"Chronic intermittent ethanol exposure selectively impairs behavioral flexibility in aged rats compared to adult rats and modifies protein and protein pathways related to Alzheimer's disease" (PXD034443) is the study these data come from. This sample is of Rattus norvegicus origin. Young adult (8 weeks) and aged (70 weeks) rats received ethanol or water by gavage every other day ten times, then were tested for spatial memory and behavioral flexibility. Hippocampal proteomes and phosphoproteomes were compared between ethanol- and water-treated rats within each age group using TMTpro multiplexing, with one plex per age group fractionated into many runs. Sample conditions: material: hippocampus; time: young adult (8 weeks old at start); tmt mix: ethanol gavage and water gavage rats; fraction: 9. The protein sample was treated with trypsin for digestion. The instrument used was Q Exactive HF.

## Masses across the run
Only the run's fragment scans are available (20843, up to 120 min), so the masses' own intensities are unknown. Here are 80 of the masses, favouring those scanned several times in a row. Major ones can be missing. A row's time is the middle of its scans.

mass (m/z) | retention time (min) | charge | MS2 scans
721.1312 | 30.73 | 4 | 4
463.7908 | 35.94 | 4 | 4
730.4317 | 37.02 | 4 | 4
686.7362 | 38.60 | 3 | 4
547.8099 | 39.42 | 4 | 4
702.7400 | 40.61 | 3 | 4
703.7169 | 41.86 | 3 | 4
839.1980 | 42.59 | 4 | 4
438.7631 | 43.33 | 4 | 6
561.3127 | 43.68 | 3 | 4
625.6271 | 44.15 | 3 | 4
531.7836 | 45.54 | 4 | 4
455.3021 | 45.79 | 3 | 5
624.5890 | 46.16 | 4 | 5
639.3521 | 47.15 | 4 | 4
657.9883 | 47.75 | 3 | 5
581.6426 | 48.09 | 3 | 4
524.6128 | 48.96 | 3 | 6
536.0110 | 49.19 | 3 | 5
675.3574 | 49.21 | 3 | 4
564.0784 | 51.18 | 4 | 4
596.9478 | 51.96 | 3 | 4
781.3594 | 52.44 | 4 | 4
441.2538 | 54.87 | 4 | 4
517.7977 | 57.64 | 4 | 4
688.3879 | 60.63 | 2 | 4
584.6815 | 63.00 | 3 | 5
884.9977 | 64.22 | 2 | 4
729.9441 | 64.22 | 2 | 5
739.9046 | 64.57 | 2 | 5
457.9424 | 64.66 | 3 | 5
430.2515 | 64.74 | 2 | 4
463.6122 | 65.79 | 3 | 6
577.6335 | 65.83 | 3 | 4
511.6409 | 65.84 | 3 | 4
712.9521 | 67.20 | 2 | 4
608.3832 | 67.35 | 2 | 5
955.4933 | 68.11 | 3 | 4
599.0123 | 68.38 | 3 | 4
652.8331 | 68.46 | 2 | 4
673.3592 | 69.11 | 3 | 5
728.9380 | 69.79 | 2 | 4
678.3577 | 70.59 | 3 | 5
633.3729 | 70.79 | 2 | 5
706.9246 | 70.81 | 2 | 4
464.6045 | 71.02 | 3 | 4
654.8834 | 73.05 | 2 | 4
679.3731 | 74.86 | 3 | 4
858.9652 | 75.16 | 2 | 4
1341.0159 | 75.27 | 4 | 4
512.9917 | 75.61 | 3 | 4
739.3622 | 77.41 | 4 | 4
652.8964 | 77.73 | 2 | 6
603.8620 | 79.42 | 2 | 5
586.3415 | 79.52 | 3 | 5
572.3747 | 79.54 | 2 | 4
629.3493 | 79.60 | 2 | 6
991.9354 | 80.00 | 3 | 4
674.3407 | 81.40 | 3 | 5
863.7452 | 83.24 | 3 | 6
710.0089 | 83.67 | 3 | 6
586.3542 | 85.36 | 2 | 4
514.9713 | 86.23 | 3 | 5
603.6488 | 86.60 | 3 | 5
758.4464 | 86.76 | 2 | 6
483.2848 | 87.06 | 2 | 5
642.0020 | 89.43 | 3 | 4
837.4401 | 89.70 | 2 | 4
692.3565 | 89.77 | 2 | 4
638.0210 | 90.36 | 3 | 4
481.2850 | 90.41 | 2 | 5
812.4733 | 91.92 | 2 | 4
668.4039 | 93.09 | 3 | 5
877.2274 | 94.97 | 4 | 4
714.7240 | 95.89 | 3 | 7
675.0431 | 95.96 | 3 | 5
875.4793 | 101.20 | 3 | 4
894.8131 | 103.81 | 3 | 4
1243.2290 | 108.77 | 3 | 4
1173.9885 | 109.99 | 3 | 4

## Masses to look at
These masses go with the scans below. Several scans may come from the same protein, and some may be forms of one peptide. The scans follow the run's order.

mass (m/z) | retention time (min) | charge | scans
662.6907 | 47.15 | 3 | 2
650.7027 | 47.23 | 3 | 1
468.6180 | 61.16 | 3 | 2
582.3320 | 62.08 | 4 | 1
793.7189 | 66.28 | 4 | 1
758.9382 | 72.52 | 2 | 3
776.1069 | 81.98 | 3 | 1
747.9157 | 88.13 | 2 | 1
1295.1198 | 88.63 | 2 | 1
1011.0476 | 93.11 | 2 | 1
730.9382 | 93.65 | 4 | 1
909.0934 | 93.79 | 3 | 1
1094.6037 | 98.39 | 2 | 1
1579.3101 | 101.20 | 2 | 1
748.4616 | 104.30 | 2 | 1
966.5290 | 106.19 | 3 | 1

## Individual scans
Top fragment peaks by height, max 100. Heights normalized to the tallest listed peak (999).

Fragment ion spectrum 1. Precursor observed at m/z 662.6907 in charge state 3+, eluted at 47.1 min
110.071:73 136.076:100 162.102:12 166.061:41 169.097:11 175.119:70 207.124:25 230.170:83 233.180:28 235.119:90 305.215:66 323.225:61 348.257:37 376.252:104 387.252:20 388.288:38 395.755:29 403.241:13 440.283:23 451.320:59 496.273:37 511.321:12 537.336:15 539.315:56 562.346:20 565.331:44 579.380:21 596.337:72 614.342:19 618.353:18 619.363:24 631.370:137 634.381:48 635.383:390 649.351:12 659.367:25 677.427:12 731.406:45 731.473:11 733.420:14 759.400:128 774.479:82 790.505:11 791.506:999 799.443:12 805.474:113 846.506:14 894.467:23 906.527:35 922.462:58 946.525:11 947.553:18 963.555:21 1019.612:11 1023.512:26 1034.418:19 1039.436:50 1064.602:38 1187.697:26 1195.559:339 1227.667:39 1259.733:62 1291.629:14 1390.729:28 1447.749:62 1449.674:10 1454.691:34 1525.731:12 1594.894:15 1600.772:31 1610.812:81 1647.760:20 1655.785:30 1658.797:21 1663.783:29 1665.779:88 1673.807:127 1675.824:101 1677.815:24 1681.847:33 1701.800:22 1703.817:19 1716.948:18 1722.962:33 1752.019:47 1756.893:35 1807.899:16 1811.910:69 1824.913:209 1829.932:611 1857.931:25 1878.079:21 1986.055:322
Matches:
#1 (tmtpro)-AYGYYTGDPSK(tmtpro)R [0.99]
Protein: Microsomal glutathione S-transferase 3 (Mgst3, D4ADS4)
Fragment ions: 136.076 imm Y; 175.119 y1; 305.215 tag ion; 348.257 a1; 376.252 b1; 387.252 y4-18(2+); 511.321 a2; 539.315 b2; 596.337 b3; 614.342 y8(2+); 677.427 y3-17; 731.406 a4; 759.400 b4; 774.479 y4-17; 791.506 y4; 894.467 a5; 906.527 y5; 922.462 b5; 946.525 y6-17; 963.555 y6; 1023.512 b6; 1064.602 y7; 1195.559 b8; 1227.667 y8; 1390.729 y9; 1447.749 y10; 1610.812 y11; 1986.055 precursor

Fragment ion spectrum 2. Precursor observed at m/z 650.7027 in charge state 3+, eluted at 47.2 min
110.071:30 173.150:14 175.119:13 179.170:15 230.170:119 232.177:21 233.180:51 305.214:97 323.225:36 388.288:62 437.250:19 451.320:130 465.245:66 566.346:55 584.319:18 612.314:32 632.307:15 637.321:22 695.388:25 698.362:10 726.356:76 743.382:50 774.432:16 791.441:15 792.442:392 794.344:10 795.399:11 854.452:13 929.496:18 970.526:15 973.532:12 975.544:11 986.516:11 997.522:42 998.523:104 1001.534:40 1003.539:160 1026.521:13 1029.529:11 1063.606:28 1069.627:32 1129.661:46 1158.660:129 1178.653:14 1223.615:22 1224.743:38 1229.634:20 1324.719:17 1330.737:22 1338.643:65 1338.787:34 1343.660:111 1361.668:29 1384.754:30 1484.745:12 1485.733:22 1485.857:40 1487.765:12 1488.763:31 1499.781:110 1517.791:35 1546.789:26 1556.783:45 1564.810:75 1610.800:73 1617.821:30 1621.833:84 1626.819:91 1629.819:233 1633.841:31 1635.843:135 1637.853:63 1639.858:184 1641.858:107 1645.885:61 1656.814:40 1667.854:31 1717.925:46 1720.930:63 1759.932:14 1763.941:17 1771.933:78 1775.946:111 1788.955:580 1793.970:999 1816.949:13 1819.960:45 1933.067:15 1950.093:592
Matches:
#1 (tmtpro)-C(cam)FNK(tmtpro)PEDK(tmtpro) [0.99]
Protein: Ubiquitin-ribosomal protein eS31 fusion protein (Rps27a, P62982)
Fragment ions: 305.214 tag ion; 437.250 a1; 451.320 y1; 465.245 b1; 566.346 y2; 584.319 a2; 612.314 b2; 695.388 y3; 698.362 a3; 726.356 b3; 774.432 y4-18; 792.442 y4; 975.544 precursor(2+); 1158.660 b4; 1224.743 y5; 1338.787 y6; 1384.754 b6; 1485.857 y7; 1499.781 b7; 1950.093 precursor

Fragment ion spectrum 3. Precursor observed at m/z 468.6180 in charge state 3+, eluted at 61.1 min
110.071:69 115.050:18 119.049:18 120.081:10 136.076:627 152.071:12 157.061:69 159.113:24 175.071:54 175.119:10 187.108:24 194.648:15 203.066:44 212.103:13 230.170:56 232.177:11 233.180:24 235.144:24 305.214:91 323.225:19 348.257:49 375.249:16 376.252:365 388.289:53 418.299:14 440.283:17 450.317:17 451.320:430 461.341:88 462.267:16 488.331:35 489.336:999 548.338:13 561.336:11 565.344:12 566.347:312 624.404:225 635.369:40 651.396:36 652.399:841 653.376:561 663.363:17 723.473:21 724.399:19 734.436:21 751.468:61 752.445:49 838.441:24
Matches:
#1 (tmtpro)-ALYVSDK(tmtpro) [0.99]
Protein: Cytosolic 10-formyltetrahydrofolate dehydrogenase (Aldh1l1, P28037)
Fragment ions: 136.076 imm Y; 159.113 VS-28 internal; 175.071 SD-28 internal; 187.108 VS internal; 203.066 SD internal; 305.214 tag ion; 348.257 a1; 376.252 b1; 451.320 y1; 461.341 a2; 489.336 b2; 548.338 y2-18; 566.347 y2; 624.404 a3; 635.369 y3-18; 652.399 b3; 653.376 y3; 723.473 a4; 734.436 y4-18; 751.468 b4; 752.445 y4

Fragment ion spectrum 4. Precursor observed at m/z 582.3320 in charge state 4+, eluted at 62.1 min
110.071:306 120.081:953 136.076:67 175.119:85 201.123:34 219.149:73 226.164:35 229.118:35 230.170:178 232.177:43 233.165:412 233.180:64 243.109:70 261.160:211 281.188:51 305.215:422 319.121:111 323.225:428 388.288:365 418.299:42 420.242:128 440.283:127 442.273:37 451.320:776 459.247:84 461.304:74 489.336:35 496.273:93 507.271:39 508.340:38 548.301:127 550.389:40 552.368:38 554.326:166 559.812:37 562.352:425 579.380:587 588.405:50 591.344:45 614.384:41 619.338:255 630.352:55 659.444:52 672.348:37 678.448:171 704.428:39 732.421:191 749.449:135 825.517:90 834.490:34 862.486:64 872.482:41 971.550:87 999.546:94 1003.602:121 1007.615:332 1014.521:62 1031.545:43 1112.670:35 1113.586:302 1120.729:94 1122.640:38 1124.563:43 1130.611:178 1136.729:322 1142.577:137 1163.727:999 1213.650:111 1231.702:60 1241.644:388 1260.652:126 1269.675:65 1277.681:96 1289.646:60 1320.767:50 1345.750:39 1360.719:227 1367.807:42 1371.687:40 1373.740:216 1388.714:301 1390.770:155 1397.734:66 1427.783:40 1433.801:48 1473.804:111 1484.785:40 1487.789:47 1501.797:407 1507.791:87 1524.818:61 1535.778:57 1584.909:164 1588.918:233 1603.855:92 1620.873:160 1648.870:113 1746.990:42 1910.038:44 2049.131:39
Matches:
#1 (tmtpro)-LFVEESIHNQFVQK(tmtpro) [0.99]
Protein: Cytosolic 10-formyltetrahydrofolate dehydrogenase (Aldh1l1, P28037)
Fragment ions: 110.071 imm H; 120.081 imm F; 226.164 y1(2+); 305.215 tag ion; 418.299 b1; 451.320 y1; 562.352 y2-17; 579.380 y2; 630.352 b8(2+); 678.448 y3; 825.517 y4; 1122.640 b7; 1345.750 a9; 1373.740 b9; 1473.804 a10; 1484.785 b10-17; 1501.797 b10; 1620.873 a11; 1648.870 b11

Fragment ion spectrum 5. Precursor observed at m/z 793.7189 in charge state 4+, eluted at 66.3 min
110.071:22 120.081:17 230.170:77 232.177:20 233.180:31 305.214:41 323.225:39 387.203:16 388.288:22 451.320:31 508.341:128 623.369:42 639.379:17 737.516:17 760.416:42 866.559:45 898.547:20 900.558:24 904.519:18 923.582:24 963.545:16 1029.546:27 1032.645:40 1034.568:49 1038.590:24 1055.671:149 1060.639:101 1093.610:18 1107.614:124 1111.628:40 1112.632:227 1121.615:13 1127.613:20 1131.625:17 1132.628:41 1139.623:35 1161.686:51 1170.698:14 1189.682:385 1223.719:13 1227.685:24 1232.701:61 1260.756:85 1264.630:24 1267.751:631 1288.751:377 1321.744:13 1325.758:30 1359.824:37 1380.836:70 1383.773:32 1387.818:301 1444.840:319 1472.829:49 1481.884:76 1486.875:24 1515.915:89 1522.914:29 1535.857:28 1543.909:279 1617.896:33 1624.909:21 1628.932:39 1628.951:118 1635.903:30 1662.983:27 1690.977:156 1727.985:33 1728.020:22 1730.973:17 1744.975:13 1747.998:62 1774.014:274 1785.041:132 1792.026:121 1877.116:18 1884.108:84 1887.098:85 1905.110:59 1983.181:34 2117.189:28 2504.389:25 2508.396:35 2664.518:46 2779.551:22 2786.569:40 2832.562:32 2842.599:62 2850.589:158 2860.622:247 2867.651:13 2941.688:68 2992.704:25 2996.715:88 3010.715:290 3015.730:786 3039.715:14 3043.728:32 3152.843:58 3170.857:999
Matches:
#1 (tmtpro)-K(tmtpro)EGHEVVGVFTIPDK(tmtpro)DGK(tmtpro) [0.99]
Protein: Cytosolic 10-formyltetrahydrofolate dehydrogenase (Aldh1l1, P28037)
Fragment ions: 110.071 imm H; 120.081 imm F; 305.214 tag ion; 451.320 y1; 508.341 y2; 623.369 y3; 737.516 b1; 760.416 PDK(tmtpro)D internal; 866.559 b2; 923.582 b3; 1032.645 a4; 1055.671 y4; 1060.639 b4; 1161.686 a5; 1170.698 y5; 1189.682 b5; 1260.756 a6; 1267.751 y6; 1288.751 b6; 1359.824 a7; 1380.836 y7; 1387.818 b7; 1444.840 b8; 1481.884 y8; 1515.915 a9; 1543.909 b9; 1628.951 y9; 1662.983 a10; 1690.977 b10; 1728.020 y10; 1774.014 b11-18; 1785.041 y11; 1792.026 b11; 1877.116 a12; 1884.108 y12; 1887.098 b12-18; 1905.110 b12; 1983.181 y13; 2117.189 b14; 2664.518 b16

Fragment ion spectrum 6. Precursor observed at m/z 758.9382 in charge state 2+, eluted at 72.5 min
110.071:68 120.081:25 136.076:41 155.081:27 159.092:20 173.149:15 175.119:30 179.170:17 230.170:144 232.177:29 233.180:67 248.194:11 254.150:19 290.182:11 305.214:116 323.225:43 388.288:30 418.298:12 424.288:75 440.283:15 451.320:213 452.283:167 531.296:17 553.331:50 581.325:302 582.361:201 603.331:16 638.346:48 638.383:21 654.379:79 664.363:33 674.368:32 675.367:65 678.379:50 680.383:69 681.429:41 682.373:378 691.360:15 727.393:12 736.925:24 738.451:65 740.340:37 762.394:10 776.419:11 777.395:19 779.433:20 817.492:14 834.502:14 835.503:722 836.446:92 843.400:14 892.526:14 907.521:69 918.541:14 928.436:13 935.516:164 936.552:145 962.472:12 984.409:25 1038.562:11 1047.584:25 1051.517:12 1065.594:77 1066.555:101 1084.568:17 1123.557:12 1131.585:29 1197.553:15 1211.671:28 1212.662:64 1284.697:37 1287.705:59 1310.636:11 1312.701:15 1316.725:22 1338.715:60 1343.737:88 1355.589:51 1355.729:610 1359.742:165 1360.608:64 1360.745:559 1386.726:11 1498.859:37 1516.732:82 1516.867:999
Matches:
#1 (tmtpro)-FETPGVMK(tmtpro) [0.99]
Protein: 2-oxoglutarate dehydrogenase-like, mitochondrial (Ogdhl, D3ZQD3)
Fragment ions: 120.081 imm F; 155.081 PG internal; 254.150 PGV internal; 305.214 tag ion; 424.288 a1; 451.320 y1; 452.283 b1; 553.331 a2; 581.325 b2; 582.361 y2; 654.379 a3; 664.363 b3-18; 681.429 y3; 682.373 b3; 738.451 y4; 779.433 b4; 835.503 y5; 836.446 b5; 907.521 a6; 918.541 y6-18; 935.516 b6; 936.552 y6; 1038.562 a7; 1047.584 y7-18; 1065.594 y7; 1066.555 b7; 1516.867 precursor

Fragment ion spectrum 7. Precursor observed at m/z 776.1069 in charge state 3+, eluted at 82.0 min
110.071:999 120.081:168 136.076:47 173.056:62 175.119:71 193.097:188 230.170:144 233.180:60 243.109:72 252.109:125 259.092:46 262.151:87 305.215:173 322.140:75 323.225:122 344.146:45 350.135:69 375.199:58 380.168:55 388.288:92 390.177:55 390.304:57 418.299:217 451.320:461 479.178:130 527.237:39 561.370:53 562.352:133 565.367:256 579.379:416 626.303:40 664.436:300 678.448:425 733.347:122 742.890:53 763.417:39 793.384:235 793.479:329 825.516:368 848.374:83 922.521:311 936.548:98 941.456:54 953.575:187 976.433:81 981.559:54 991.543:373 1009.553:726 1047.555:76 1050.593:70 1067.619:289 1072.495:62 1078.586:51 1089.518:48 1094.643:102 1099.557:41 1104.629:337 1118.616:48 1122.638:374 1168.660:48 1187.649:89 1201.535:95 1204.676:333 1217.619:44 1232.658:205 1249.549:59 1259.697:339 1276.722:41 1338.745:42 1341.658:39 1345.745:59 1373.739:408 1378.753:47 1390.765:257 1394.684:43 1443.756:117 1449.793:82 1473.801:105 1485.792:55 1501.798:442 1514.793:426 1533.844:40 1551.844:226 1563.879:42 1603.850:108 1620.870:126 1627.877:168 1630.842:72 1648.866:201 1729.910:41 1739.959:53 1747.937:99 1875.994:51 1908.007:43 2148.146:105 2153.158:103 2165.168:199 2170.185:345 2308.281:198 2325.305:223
Same neutral mass as scan 4, in a different charge state, but 20 min later. Recurring here: that scan's b7, b9, b10, b11, y1, y2, y3 and y4.
Matches:
#1 (tmtpro)-LFVEESIHNQFVQK(tmtpro) [0.99]
Protein: Cytosolic 10-formyltetrahydrofolate dehydrogenase (Aldh1l1, P28037)
Fragment ions: 110.071 imm H; 120.081 imm F; 243.109 NQ internal; 252.109 HN internal; 259.092 EE internal; 305.215 tag ion; 380.168 HNQ internal; 390.177 NQF internal; 390.304 a1; 418.299 b1; 451.320 y1; 527.237 HNQF internal; 561.370 y2-18; 562.352 y2-17; 565.367 b2; 579.379 y2; 664.436 b3; 678.448 y3; 742.890 b10-17(2+); 793.479 b4; 825.516 y4; 922.521 b5; 936.548 y5-17; 953.575 y5; 981.559 a6; 991.543 b6-18; 1009.553 b6; 1050.593 y6-17; 1067.619 y6; 1094.643 a7; 1104.629 b7-18; 1122.638 b7; 1187.649 y7-17; 1204.676 y7; 1259.697 b8; 1345.745 a9; 1373.739 b9; 1473.801 a10; 1501.798 b10; 1533.844 y10; 1620.870 a11; 1630.842 b11-18; 1648.866 b11; 1729.910 b12-18; 1747.937 b12; 1875.994 b13

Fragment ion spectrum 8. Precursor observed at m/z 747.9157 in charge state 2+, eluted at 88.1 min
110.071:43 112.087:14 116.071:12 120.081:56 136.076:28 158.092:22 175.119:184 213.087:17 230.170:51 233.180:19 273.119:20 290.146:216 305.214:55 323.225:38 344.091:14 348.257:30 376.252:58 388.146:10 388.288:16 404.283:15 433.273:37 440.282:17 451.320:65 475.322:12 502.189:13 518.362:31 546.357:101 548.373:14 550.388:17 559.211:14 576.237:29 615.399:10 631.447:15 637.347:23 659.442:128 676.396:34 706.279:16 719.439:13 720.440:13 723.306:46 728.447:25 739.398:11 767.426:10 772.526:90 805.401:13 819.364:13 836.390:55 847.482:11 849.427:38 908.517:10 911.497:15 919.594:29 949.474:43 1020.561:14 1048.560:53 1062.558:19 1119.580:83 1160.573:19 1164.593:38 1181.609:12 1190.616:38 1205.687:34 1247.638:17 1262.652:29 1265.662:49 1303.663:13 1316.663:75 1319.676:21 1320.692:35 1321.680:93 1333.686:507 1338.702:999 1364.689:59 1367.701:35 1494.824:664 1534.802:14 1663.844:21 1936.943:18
Matches:
#1 (tmtpro)-AGLILFGNDDR [0.99]
Protein: Cytosolic 10-formyltetrahydrofolate dehydrogenase (Aldh1l1, P28037)
Fragment ions: 112.087 imm R-17; 120.081 imm F; 158.092 y1-17; 175.119 y1; 273.119 y2-17; 290.146 y2; 305.214 tag ion; 348.257 a1; 376.252 b1; 388.146 y3-17; 433.273 b2; 502.189 y4-17; 518.362 a3; 546.357 b3; 559.211 y5-17; 576.237 y5; 631.447 a4; 659.442 b4; 706.279 y6-17; 723.306 y6; 739.398 precursor-17(2+); 772.526 b5; 819.364 y7-17; 836.390 y7; 919.594 b6; 949.474 y8; 1062.558 y9; 1119.580 y10; 1205.687 b9; 1494.824 precursor

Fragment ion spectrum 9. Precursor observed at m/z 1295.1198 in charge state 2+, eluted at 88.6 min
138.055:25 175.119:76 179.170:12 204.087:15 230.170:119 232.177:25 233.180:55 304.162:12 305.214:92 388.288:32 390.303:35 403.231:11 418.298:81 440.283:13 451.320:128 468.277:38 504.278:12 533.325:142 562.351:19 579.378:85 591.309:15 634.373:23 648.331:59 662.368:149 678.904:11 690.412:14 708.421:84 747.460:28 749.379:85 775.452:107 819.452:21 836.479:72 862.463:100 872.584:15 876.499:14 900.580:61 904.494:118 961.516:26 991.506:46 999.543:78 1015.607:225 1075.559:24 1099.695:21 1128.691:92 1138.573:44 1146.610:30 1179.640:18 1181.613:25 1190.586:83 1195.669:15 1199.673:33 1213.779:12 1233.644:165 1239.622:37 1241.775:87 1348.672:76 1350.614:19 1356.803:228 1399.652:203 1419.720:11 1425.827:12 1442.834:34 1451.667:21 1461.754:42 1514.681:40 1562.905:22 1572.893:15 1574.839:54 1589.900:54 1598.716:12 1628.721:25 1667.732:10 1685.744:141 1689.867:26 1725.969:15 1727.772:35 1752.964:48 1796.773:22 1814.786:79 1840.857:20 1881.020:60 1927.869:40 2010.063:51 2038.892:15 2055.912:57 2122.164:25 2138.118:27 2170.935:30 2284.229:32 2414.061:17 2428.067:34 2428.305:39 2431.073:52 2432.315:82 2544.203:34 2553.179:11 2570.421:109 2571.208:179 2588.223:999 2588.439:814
Matches:
#1 (tmtpro)-LDEIEGNDC(cam)TFEITGSTVER [0.99]
Protein: Rho guanine nucleotide exchange factor 6 (Arhgef6, Q5XXR3)
Fragment ions: 175.119 y1; 304.162 y2; 305.214 tag ion; 390.303 a1; 403.231 y3; 418.298 b1; 504.278 y4; 533.325 b2; 591.309 y5; 634.373 a3; 648.331 y6; 662.368 b3; 747.460 a4; 749.379 y7; 775.452 b4; 862.463 y8; 876.499 a5; 904.494 b5; 961.516 b6; 991.506 y9; 1075.559 b7; 1138.573 y10; 1190.586 b8; 1239.622 y11; 1350.614 b9; 1399.652 y12; 1451.667 b10; 1514.681 y13; 1628.721 y14; 1667.732 y15-18; 1685.744 y15; 1727.772 b12; 1796.773 y16-18; 1814.786 y16; 1840.857 b13; 1927.869 y17; 2038.892 y18-18
Apparently also in the isolation window: (tmtpro)-YK(tmtpro)DIIDSFYQEQK(tmtpro) (2+), giving 451.320 y1; 579.378 y2; 708.421 y3; 836.479 y4; 900.580 b2; 999.543 y5; 1015.607 b3; 1128.691 b4; 1146.610 y6; 1233.644 y7; 1241.775 b5; 1348.672 y8; 1356.803 b6; 1461.754 y9; 1574.839 y10; 1689.867 y11; 2122.164 y12

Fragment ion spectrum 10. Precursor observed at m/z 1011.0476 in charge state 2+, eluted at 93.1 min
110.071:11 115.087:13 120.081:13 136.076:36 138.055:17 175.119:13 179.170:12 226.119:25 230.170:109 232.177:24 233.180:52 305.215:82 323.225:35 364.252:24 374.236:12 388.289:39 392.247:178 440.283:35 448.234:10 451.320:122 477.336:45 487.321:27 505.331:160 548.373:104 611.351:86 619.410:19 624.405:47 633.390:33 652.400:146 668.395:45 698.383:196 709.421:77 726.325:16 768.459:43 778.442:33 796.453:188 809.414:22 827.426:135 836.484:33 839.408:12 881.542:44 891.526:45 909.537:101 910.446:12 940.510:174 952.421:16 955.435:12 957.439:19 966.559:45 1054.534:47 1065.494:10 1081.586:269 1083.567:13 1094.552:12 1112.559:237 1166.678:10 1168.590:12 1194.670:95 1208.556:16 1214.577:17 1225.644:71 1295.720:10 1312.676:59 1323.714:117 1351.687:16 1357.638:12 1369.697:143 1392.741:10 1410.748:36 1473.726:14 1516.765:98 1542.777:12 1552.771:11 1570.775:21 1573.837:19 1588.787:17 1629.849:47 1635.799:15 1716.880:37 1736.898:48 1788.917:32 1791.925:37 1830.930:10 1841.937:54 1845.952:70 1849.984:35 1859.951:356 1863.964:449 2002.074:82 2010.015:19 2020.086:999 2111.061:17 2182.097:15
Matches:
#1 (tmtpro)-SLFGSIGDIESC(cam)K(tmtpro) [0.99]
Protein: ELAV-like protein (Elavl3, A0A8I6ATM0)
Fragment ions: 120.081 imm F; 305.215 tag ion; 364.252 a1; 392.247 b1; 451.320 y1; 477.336 a2; 487.321 b2-18; 505.331 b2; 611.351 y2; 624.405 a3; 652.400 b3; 698.383 y3; 709.421 b4; 768.459 a5; 778.442 b5-18; 796.453 b5; 809.414 y4-18; 827.426 y4; 881.542 a6; 891.526 b6-18; 909.537 b6; 940.510 y5; 966.559 b7; 1081.586 b8; 1094.552 y7-18; 1112.559 y7; 1166.678 a9; 1194.670 b9; 1225.644 y8; 1295.720 a10; 1312.676 y9; 1323.714 b10; 1351.687 y10-18; 1369.697 y10; 1392.741 b11-18; 1410.748 b11; 1516.765 y11; 1542.777 a12; 1552.771 b12-18; 1570.775 b12; 1629.849 y12

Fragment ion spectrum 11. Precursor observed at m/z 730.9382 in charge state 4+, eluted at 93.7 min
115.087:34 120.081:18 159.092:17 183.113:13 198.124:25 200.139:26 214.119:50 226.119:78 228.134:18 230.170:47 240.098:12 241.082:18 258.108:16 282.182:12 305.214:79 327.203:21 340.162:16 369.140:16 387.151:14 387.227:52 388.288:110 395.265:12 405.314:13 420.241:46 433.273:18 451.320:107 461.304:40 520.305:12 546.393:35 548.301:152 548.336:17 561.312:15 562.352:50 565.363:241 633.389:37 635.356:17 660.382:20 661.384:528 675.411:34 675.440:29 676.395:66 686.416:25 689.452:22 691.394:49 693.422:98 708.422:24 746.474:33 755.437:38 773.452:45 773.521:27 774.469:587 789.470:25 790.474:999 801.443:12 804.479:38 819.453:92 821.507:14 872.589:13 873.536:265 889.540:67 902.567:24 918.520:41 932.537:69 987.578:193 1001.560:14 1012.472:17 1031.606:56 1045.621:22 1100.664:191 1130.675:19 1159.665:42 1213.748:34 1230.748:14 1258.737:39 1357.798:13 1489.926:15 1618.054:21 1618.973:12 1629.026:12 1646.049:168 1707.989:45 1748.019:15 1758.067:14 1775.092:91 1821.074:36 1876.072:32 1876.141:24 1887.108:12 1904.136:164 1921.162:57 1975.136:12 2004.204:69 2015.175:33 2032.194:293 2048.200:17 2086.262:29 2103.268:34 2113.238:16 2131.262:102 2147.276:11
Matches:
#1 (tmtpro)-DQLIVNLLK(tmtpro)EEQVPQNK(tmtpro) [0.99]
Protein: L-lactate dehydrogenase A chain (Ldha, P04642)
Fragment ions: 198.124 PQ-28 internal; 200.139 NL-28 internal; 214.119 VN internal; 226.119 PQ internal; 228.134 NL internal; 240.098 EQ-18 internal; 258.108 EQ internal; 305.214 tag ion; 327.203 IVN internal; 340.162 PQN internal; 369.140 EEQ-18 internal; 387.151 EEQ internal; 387.227 y4-17(2+); 420.241 b1; 451.320 y1; 520.305 a2; 546.393 LK(tmtpro) internal; 548.301 b2; 548.336 y2-17; 562.352 K(tmtpro)E internal; 565.363 y2; 633.389 a3; 661.384 b3; 675.411 y3-18; 675.440 LK(tmtpro)E internal; 676.395 y3-17; 691.394 K(tmtpro)EE internal; 693.422 y3; 746.474 a4; 773.452 y4-17; 773.521 NLLK(tmtpro) internal; 774.469 b4; 790.474 y4; 804.479 LK(tmtpro)EE internal; 819.453 K(tmtpro)EEQ internal; 873.536 b5; 889.540 y5; 987.578 b6; 1100.664 b7; 1130.675 y14(2+); 1213.748 b8; 1618.054 a9; 1629.026 b9-17; 1646.049 b9; 1707.989 y9; 1758.067 b10-17; 1775.092 b10; 1821.074 y10; 1876.141 a11; 1887.108 b11-17; 1904.136 b11; 2004.204 a12; 2015.175 b12-17; 2032.194 b12; 2048.200 y12; 2103.268 a13; 2113.238 b13-18; 2131.262 b13; 2147.276 y13

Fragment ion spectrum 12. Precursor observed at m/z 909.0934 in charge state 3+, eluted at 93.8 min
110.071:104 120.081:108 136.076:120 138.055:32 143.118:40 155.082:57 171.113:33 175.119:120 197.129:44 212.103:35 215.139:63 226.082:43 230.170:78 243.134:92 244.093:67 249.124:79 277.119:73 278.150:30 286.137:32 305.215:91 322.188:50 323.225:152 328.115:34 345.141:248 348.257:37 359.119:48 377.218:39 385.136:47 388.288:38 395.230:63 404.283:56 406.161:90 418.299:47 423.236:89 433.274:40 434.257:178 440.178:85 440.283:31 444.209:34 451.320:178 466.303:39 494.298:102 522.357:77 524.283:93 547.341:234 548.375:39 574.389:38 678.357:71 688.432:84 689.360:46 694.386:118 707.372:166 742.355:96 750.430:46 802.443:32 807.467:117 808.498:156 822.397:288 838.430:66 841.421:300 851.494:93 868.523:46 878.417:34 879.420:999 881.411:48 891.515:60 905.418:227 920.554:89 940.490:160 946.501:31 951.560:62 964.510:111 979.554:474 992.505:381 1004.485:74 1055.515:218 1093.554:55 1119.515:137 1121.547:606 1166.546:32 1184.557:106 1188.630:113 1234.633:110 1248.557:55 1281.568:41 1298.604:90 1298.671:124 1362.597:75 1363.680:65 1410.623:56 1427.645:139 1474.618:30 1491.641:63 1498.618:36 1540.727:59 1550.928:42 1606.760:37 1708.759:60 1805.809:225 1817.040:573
Matches:
#1 (tmtpro)-ELC(cam)DGLELENEDVYM(ox)ATTFR [0.99]
Protein: Cytosolic 10-formyltetrahydrofolate dehydrogenase (Aldh1l1, P28037)
Fragment ions: 120.081 imm F; 136.076 imm Y; 143.118 GL-28 internal; 171.113 GL internal; 175.119 y1; 215.139 LE-28 internal; 226.082 EN-18 internal; 243.134 LE internal; 244.093 EN internal; 249.124 TF internal; 286.137 DGL internal; 305.215 tag ion; 322.188 y2; 359.119 NED internal; 423.236 y3; 434.257 b1; 444.209 y7-18(2+); 524.283 y4; 547.341 b2; 678.357 y6-64; 689.360 b3-18; 707.372 b3; 742.355 y6; 822.397 b4; 841.421 y7-64; 879.420 b5; 905.418 y7; 940.490 y8-64; 964.510 a6; 992.505 b6; 1004.485 y8; 1055.515 y9-64; 1093.554 a7; 1119.515 y9; 1121.547 b7; 1184.557 y10-64; 1234.633 b8; 1248.557 y10; 1298.604 y11-64; 1362.597 y11; 1363.680 b9; 1427.645 y12-64; 1474.618 y12-17; 1491.641 y12; 1540.727 y13-64; 1606.760 b11
Apparently also in the isolation window: (tmtpro)-QFNLIPPIC(cam)EQAEYHMFQR (3+), giving 694.386 b3; 807.467 b4; 881.411 y6; 920.554 b5; 1498.618 y11; 1708.759 y13; 1805.809 y14

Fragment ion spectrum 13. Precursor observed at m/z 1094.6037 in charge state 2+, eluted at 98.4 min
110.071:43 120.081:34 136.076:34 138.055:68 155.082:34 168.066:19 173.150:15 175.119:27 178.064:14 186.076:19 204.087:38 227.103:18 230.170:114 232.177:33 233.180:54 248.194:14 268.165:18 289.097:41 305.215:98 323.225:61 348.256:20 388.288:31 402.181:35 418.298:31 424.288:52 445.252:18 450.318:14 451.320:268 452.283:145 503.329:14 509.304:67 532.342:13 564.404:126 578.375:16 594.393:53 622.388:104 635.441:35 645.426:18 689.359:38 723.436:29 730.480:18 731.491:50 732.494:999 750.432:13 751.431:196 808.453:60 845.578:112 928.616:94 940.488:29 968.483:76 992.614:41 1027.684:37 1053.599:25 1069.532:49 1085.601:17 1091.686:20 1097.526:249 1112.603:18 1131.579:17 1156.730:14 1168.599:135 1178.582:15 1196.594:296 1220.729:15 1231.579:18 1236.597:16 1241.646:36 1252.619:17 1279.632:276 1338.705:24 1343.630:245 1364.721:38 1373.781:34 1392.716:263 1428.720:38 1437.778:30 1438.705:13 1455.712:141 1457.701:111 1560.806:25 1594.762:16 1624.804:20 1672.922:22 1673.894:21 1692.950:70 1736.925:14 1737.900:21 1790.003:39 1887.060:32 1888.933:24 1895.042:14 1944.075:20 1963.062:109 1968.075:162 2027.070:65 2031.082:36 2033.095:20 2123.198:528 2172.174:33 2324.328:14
Matches:
#1 (tmtpro)-FGLEGC(cam)EVM(ox)IPALK(tmtpro) [0.99]
Protein: 2-oxoglutarate dehydrogenase-like, mitochondrial (Ogdhl, D3ZQD3)
Fragment ions: 120.081 imm F; 305.215 tag ion; 424.288 a1; 451.320 y1; 452.283 b1; 509.304 b2; 564.404 y2; 594.393 a3; 622.388 b3; 635.441 y3; 723.436 a4; 732.494 y4; 751.431 b4; 808.453 b5; 845.578 y5; 928.616 y6-64; 940.488 a6; 968.483 b6; 992.614 y6; 1027.684 y7-64; 1069.532 a7; 1085.601 precursor-18(2+); 1091.686 y7; 1097.526 b7; 1156.730 y8-64; 1168.599 a8; 1178.582 b8-18; 1196.594 b8; 1220.729 y8; 1279.632 b9-64; 1343.630 b9; 1373.781 y10-64; 1392.716 b10-64; 1437.778 y10; 1438.705 b10-18; 1560.806 b12-64; 1624.804 b12; 1672.922 y13-64; 1673.894 b13-64; 1736.925 y13; 1737.900 b13

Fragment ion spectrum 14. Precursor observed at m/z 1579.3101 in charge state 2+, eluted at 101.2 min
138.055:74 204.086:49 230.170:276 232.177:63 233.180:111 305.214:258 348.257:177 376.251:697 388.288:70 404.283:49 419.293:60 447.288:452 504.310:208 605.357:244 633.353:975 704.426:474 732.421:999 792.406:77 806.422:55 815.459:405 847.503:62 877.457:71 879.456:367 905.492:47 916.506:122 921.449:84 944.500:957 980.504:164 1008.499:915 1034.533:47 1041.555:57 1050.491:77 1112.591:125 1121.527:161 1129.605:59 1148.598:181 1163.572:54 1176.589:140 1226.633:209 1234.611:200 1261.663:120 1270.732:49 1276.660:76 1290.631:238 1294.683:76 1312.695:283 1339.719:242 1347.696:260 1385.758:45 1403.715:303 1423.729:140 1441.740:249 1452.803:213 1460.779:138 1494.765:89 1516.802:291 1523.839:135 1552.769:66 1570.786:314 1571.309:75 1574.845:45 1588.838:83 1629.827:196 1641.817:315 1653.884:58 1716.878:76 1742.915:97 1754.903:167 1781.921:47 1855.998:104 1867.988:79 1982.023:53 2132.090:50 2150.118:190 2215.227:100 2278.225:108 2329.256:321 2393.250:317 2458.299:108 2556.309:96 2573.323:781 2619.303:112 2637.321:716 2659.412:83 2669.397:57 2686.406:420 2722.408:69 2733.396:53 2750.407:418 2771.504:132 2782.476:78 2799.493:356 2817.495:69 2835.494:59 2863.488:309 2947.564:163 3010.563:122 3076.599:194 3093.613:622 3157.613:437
Matches:
#1 (tmtpro)-AAGEVM(ox)EPANLLAEEK(tmtpro)DEDLLFE [0.99]
Protein: V-type proton ATPase subunit D (Atp6v1d, A0A8I6A161)
Fragment ions: 305.214 tag ion; 348.257 a1; 376.251 b1; 419.293 a2; 447.288 b2; 504.310 b3; 605.357 a4; 633.353 b4; 704.426 a5; 732.421 b5; 792.406 K(tmtpro)DED internal; 806.422 EEK(tmtpro)D internal; 815.459 b6-64; 879.456 b6; 944.500 b7-64; 980.504 a7; 1008.499 b7; 1041.555 b8-64; 1112.591 b9-64; 1148.598 a9; 1176.589 b9; 1226.633 b10-64; 1290.631 b10; 1294.683 y8-18; 1312.695 y8; 1339.719 b11-64; 1403.715 b11; 1423.729 y9-18; 1441.740 y9; 1452.803 b12-64; 1516.802 b12; 1523.839 b13-64; 1552.769 y10-18; 1570.786 y10; 1641.817 y11; 1716.878 b14; 1754.903 y12; 1781.921 b15-64; 1867.988 y13; 1982.023 y14; 2132.090 y16-18; 2150.118 y16; 2278.225 b16; 2329.256 b17-64; 2393.250 b17; 2458.299 b18-64; 2573.323 b19-64; 2619.303 b19-18; 2637.321 b19; 2686.406 b20-64; 2722.408 a20; 2733.396 b20-17; 2750.407 b20; 2799.493 b21-64; 2835.494 a21; 2863.488 b21; 3010.563 b22; 3157.613 precursor

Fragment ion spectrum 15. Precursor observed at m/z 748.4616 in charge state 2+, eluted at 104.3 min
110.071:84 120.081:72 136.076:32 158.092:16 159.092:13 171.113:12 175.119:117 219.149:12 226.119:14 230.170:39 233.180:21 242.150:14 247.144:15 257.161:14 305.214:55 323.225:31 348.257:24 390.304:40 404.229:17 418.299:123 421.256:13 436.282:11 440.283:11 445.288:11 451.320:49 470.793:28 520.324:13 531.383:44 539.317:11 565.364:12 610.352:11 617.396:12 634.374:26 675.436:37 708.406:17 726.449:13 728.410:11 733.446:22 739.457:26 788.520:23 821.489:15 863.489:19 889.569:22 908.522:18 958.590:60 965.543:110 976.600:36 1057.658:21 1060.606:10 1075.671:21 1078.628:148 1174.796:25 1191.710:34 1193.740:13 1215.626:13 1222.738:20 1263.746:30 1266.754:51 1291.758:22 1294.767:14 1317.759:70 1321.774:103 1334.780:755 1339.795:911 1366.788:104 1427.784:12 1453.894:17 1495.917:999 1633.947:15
Matches:
#1 (tmtpro)-LLGSLTSVFVR [0.99]
Protein: Histone deacetylase (Hdac4, A0A8L2UKG8)
Fragment ions: 120.081 imm F; 158.092 y1-17; 175.119 y1; 257.161 y2-17; 305.214 tag ion; 390.304 a1; 404.229 y3-17; 418.299 b1; 421.256 y3; 520.324 y4; 531.383 b2; 675.436 b4; 708.406 y6; 739.457 precursor-18(2+); 788.520 b5; 821.489 y7; 889.569 b6; 908.522 y8; 958.590 b7-18; 965.543 y9; 976.600 b7; 1057.658 b8-18; 1060.606 y10-18; 1075.671 b8; 1078.628 y10; 1222.738 b9; 1495.917 precursor

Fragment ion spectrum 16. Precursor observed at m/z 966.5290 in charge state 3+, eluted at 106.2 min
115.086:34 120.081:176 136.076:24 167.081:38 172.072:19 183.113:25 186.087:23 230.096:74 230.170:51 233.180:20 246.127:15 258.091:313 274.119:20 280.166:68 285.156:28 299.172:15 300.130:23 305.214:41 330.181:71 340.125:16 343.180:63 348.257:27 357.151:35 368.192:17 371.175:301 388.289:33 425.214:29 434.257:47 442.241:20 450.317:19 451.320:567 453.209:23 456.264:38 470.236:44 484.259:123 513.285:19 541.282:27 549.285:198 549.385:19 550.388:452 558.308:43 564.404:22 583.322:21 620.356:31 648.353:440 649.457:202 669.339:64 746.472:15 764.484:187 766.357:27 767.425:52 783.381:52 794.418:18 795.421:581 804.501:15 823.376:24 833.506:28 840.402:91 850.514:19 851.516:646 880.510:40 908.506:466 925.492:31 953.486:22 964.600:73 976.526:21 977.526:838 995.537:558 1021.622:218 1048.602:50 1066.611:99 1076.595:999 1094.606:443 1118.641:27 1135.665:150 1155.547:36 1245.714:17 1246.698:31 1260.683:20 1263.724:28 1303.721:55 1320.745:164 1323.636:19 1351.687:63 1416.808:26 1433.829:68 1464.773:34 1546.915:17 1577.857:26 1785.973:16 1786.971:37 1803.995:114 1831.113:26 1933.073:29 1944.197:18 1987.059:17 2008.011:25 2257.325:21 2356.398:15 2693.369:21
Matches:
#1 (tmtpro)-EDVFLSVPC(cam)ILGQNGISDVVK(tmtpro) [0.90]
Protein: L-lactate dehydrogenase A chain (Ldha, P04642)
Fragment ions: 120.081 imm F; 172.072 NG internal; 186.087 GQ internal; 230.096 PC(cam)-28 internal; 258.091 PC(cam) internal; 285.156 NGI internal; 299.172 LGQ internal; 300.130 GQN internal; 305.214 tag ion; 357.151 GQNG internal; 371.175 PC(cam)I internal; 434.257 b1; 451.320 y1; 484.259 PC(cam)IL internal; 541.282 PC(cam)ILG internal; 549.285 b2; 550.388 y2; 620.356 a3; 648.353 b3; 649.457 y3; 669.339 PC(cam)ILGQ internal; 746.472 y4-18; 764.484 y4; 767.425 a4; 795.421 b4; 833.506 y5-18; 851.516 y5; 880.510 a5; 908.506 b5; 964.600 y6; 977.526 b6-18; 995.537 b6; 1021.622 y7; 1066.611 a7; 1076.595 b7-18; 1094.606 b7; 1118.641 y8-17; 1135.665 y8; 1245.714 y9-18; 1246.698 y9-17; 1263.724 y9; 1303.721 y10-17; 1320.745 y10; 1351.687 b9; 1416.808 y11-17; 1433.829 y11; 1464.773 b10; 1546.915 y12; 1577.857 b11; 1785.973 y14-18; 1786.971 y14-17; 1803.995 y14

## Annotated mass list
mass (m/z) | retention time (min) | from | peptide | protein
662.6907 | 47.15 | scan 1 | (tmtpro)-AYGYYTGDPSK(tmtpro)R | Mgst3
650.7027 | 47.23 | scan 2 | (tmtpro)-C(cam)FNK(tmtpro)PEDK(tmtpro) | Rps27a
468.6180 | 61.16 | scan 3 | (tmtpro)-ALYVSDK(tmtpro) | Aldh1l1
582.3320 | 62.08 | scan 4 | (tmtpro)-LFVEESIHNQFVQK(tmtpro) | Aldh1l1
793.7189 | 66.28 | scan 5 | (tmtpro)-K(tmtpro)EGHEVVGVFTIPDK(tmtpro)DGK(tmtpro) | Aldh1l1
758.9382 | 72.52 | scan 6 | (tmtpro)-FETPGVMK(tmtpro) | Ogdhl
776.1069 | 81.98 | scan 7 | (tmtpro)-LFVEESIHNQFVQK(tmtpro) | Aldh1l1
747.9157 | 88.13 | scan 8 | (tmtpro)-AGLILFGNDDR | Aldh1l1
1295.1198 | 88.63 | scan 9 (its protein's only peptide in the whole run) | (tmtpro)-LDEIEGNDC(cam)TFEITGSTVER | Arhgef6 (rests on one peptide)
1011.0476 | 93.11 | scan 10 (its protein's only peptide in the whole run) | (tmtpro)-SLFGSIGDIESC(cam)K(tmtpro) | Elavl3 (rests on one peptide)
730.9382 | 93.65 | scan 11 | (tmtpro)-DQLIVNLLK(tmtpro)EEQVPQNK(tmtpro) | Ldha
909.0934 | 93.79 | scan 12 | (tmtpro)-ELC(cam)DGLELENEDVYM(ox)ATTFR | Aldh1l1
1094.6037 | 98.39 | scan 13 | (tmtpro)-FGLEGC(cam)EVM(ox)IPALK(tmtpro) | Ogdhl
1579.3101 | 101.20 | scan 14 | (tmtpro)-AAGEVM(ox)EPANLLAEEK(tmtpro)DEDLLFE | Atp6v1d
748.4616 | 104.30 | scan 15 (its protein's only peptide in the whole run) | (tmtpro)-LLGSLTSVFVR | Hdac4 (rests on one peptide)
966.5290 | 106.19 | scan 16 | (tmtpro)-EDVFLSVPC(cam)ILGQNGISDVVK(tmtpro) | Ldha

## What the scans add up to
- Scans 3, 4, 5, 7, 8 and 12: 5 peptides of Cytosolic 10-formyltetrahydrofolate dehydrogenase (Aldh1l1, P28037). These scans cover residues 21-38, 275-285, 366-385, 713-726 and 846-852 of its 902 residues.
- Scans 6 and 13: 2 peptides of 2-oxoglutarate dehydrogenase-like, mitochondrial (Ogdhl, D3ZQD3). These scans cover residues 225-232 and 265-278 of its 1010 residues.
- Scans 11 and 16: 2 peptides of L-lactate dehydrogenase A chain (Ldha, P04642). These scans cover residues 6-22 and 285-305 of its 332 residues.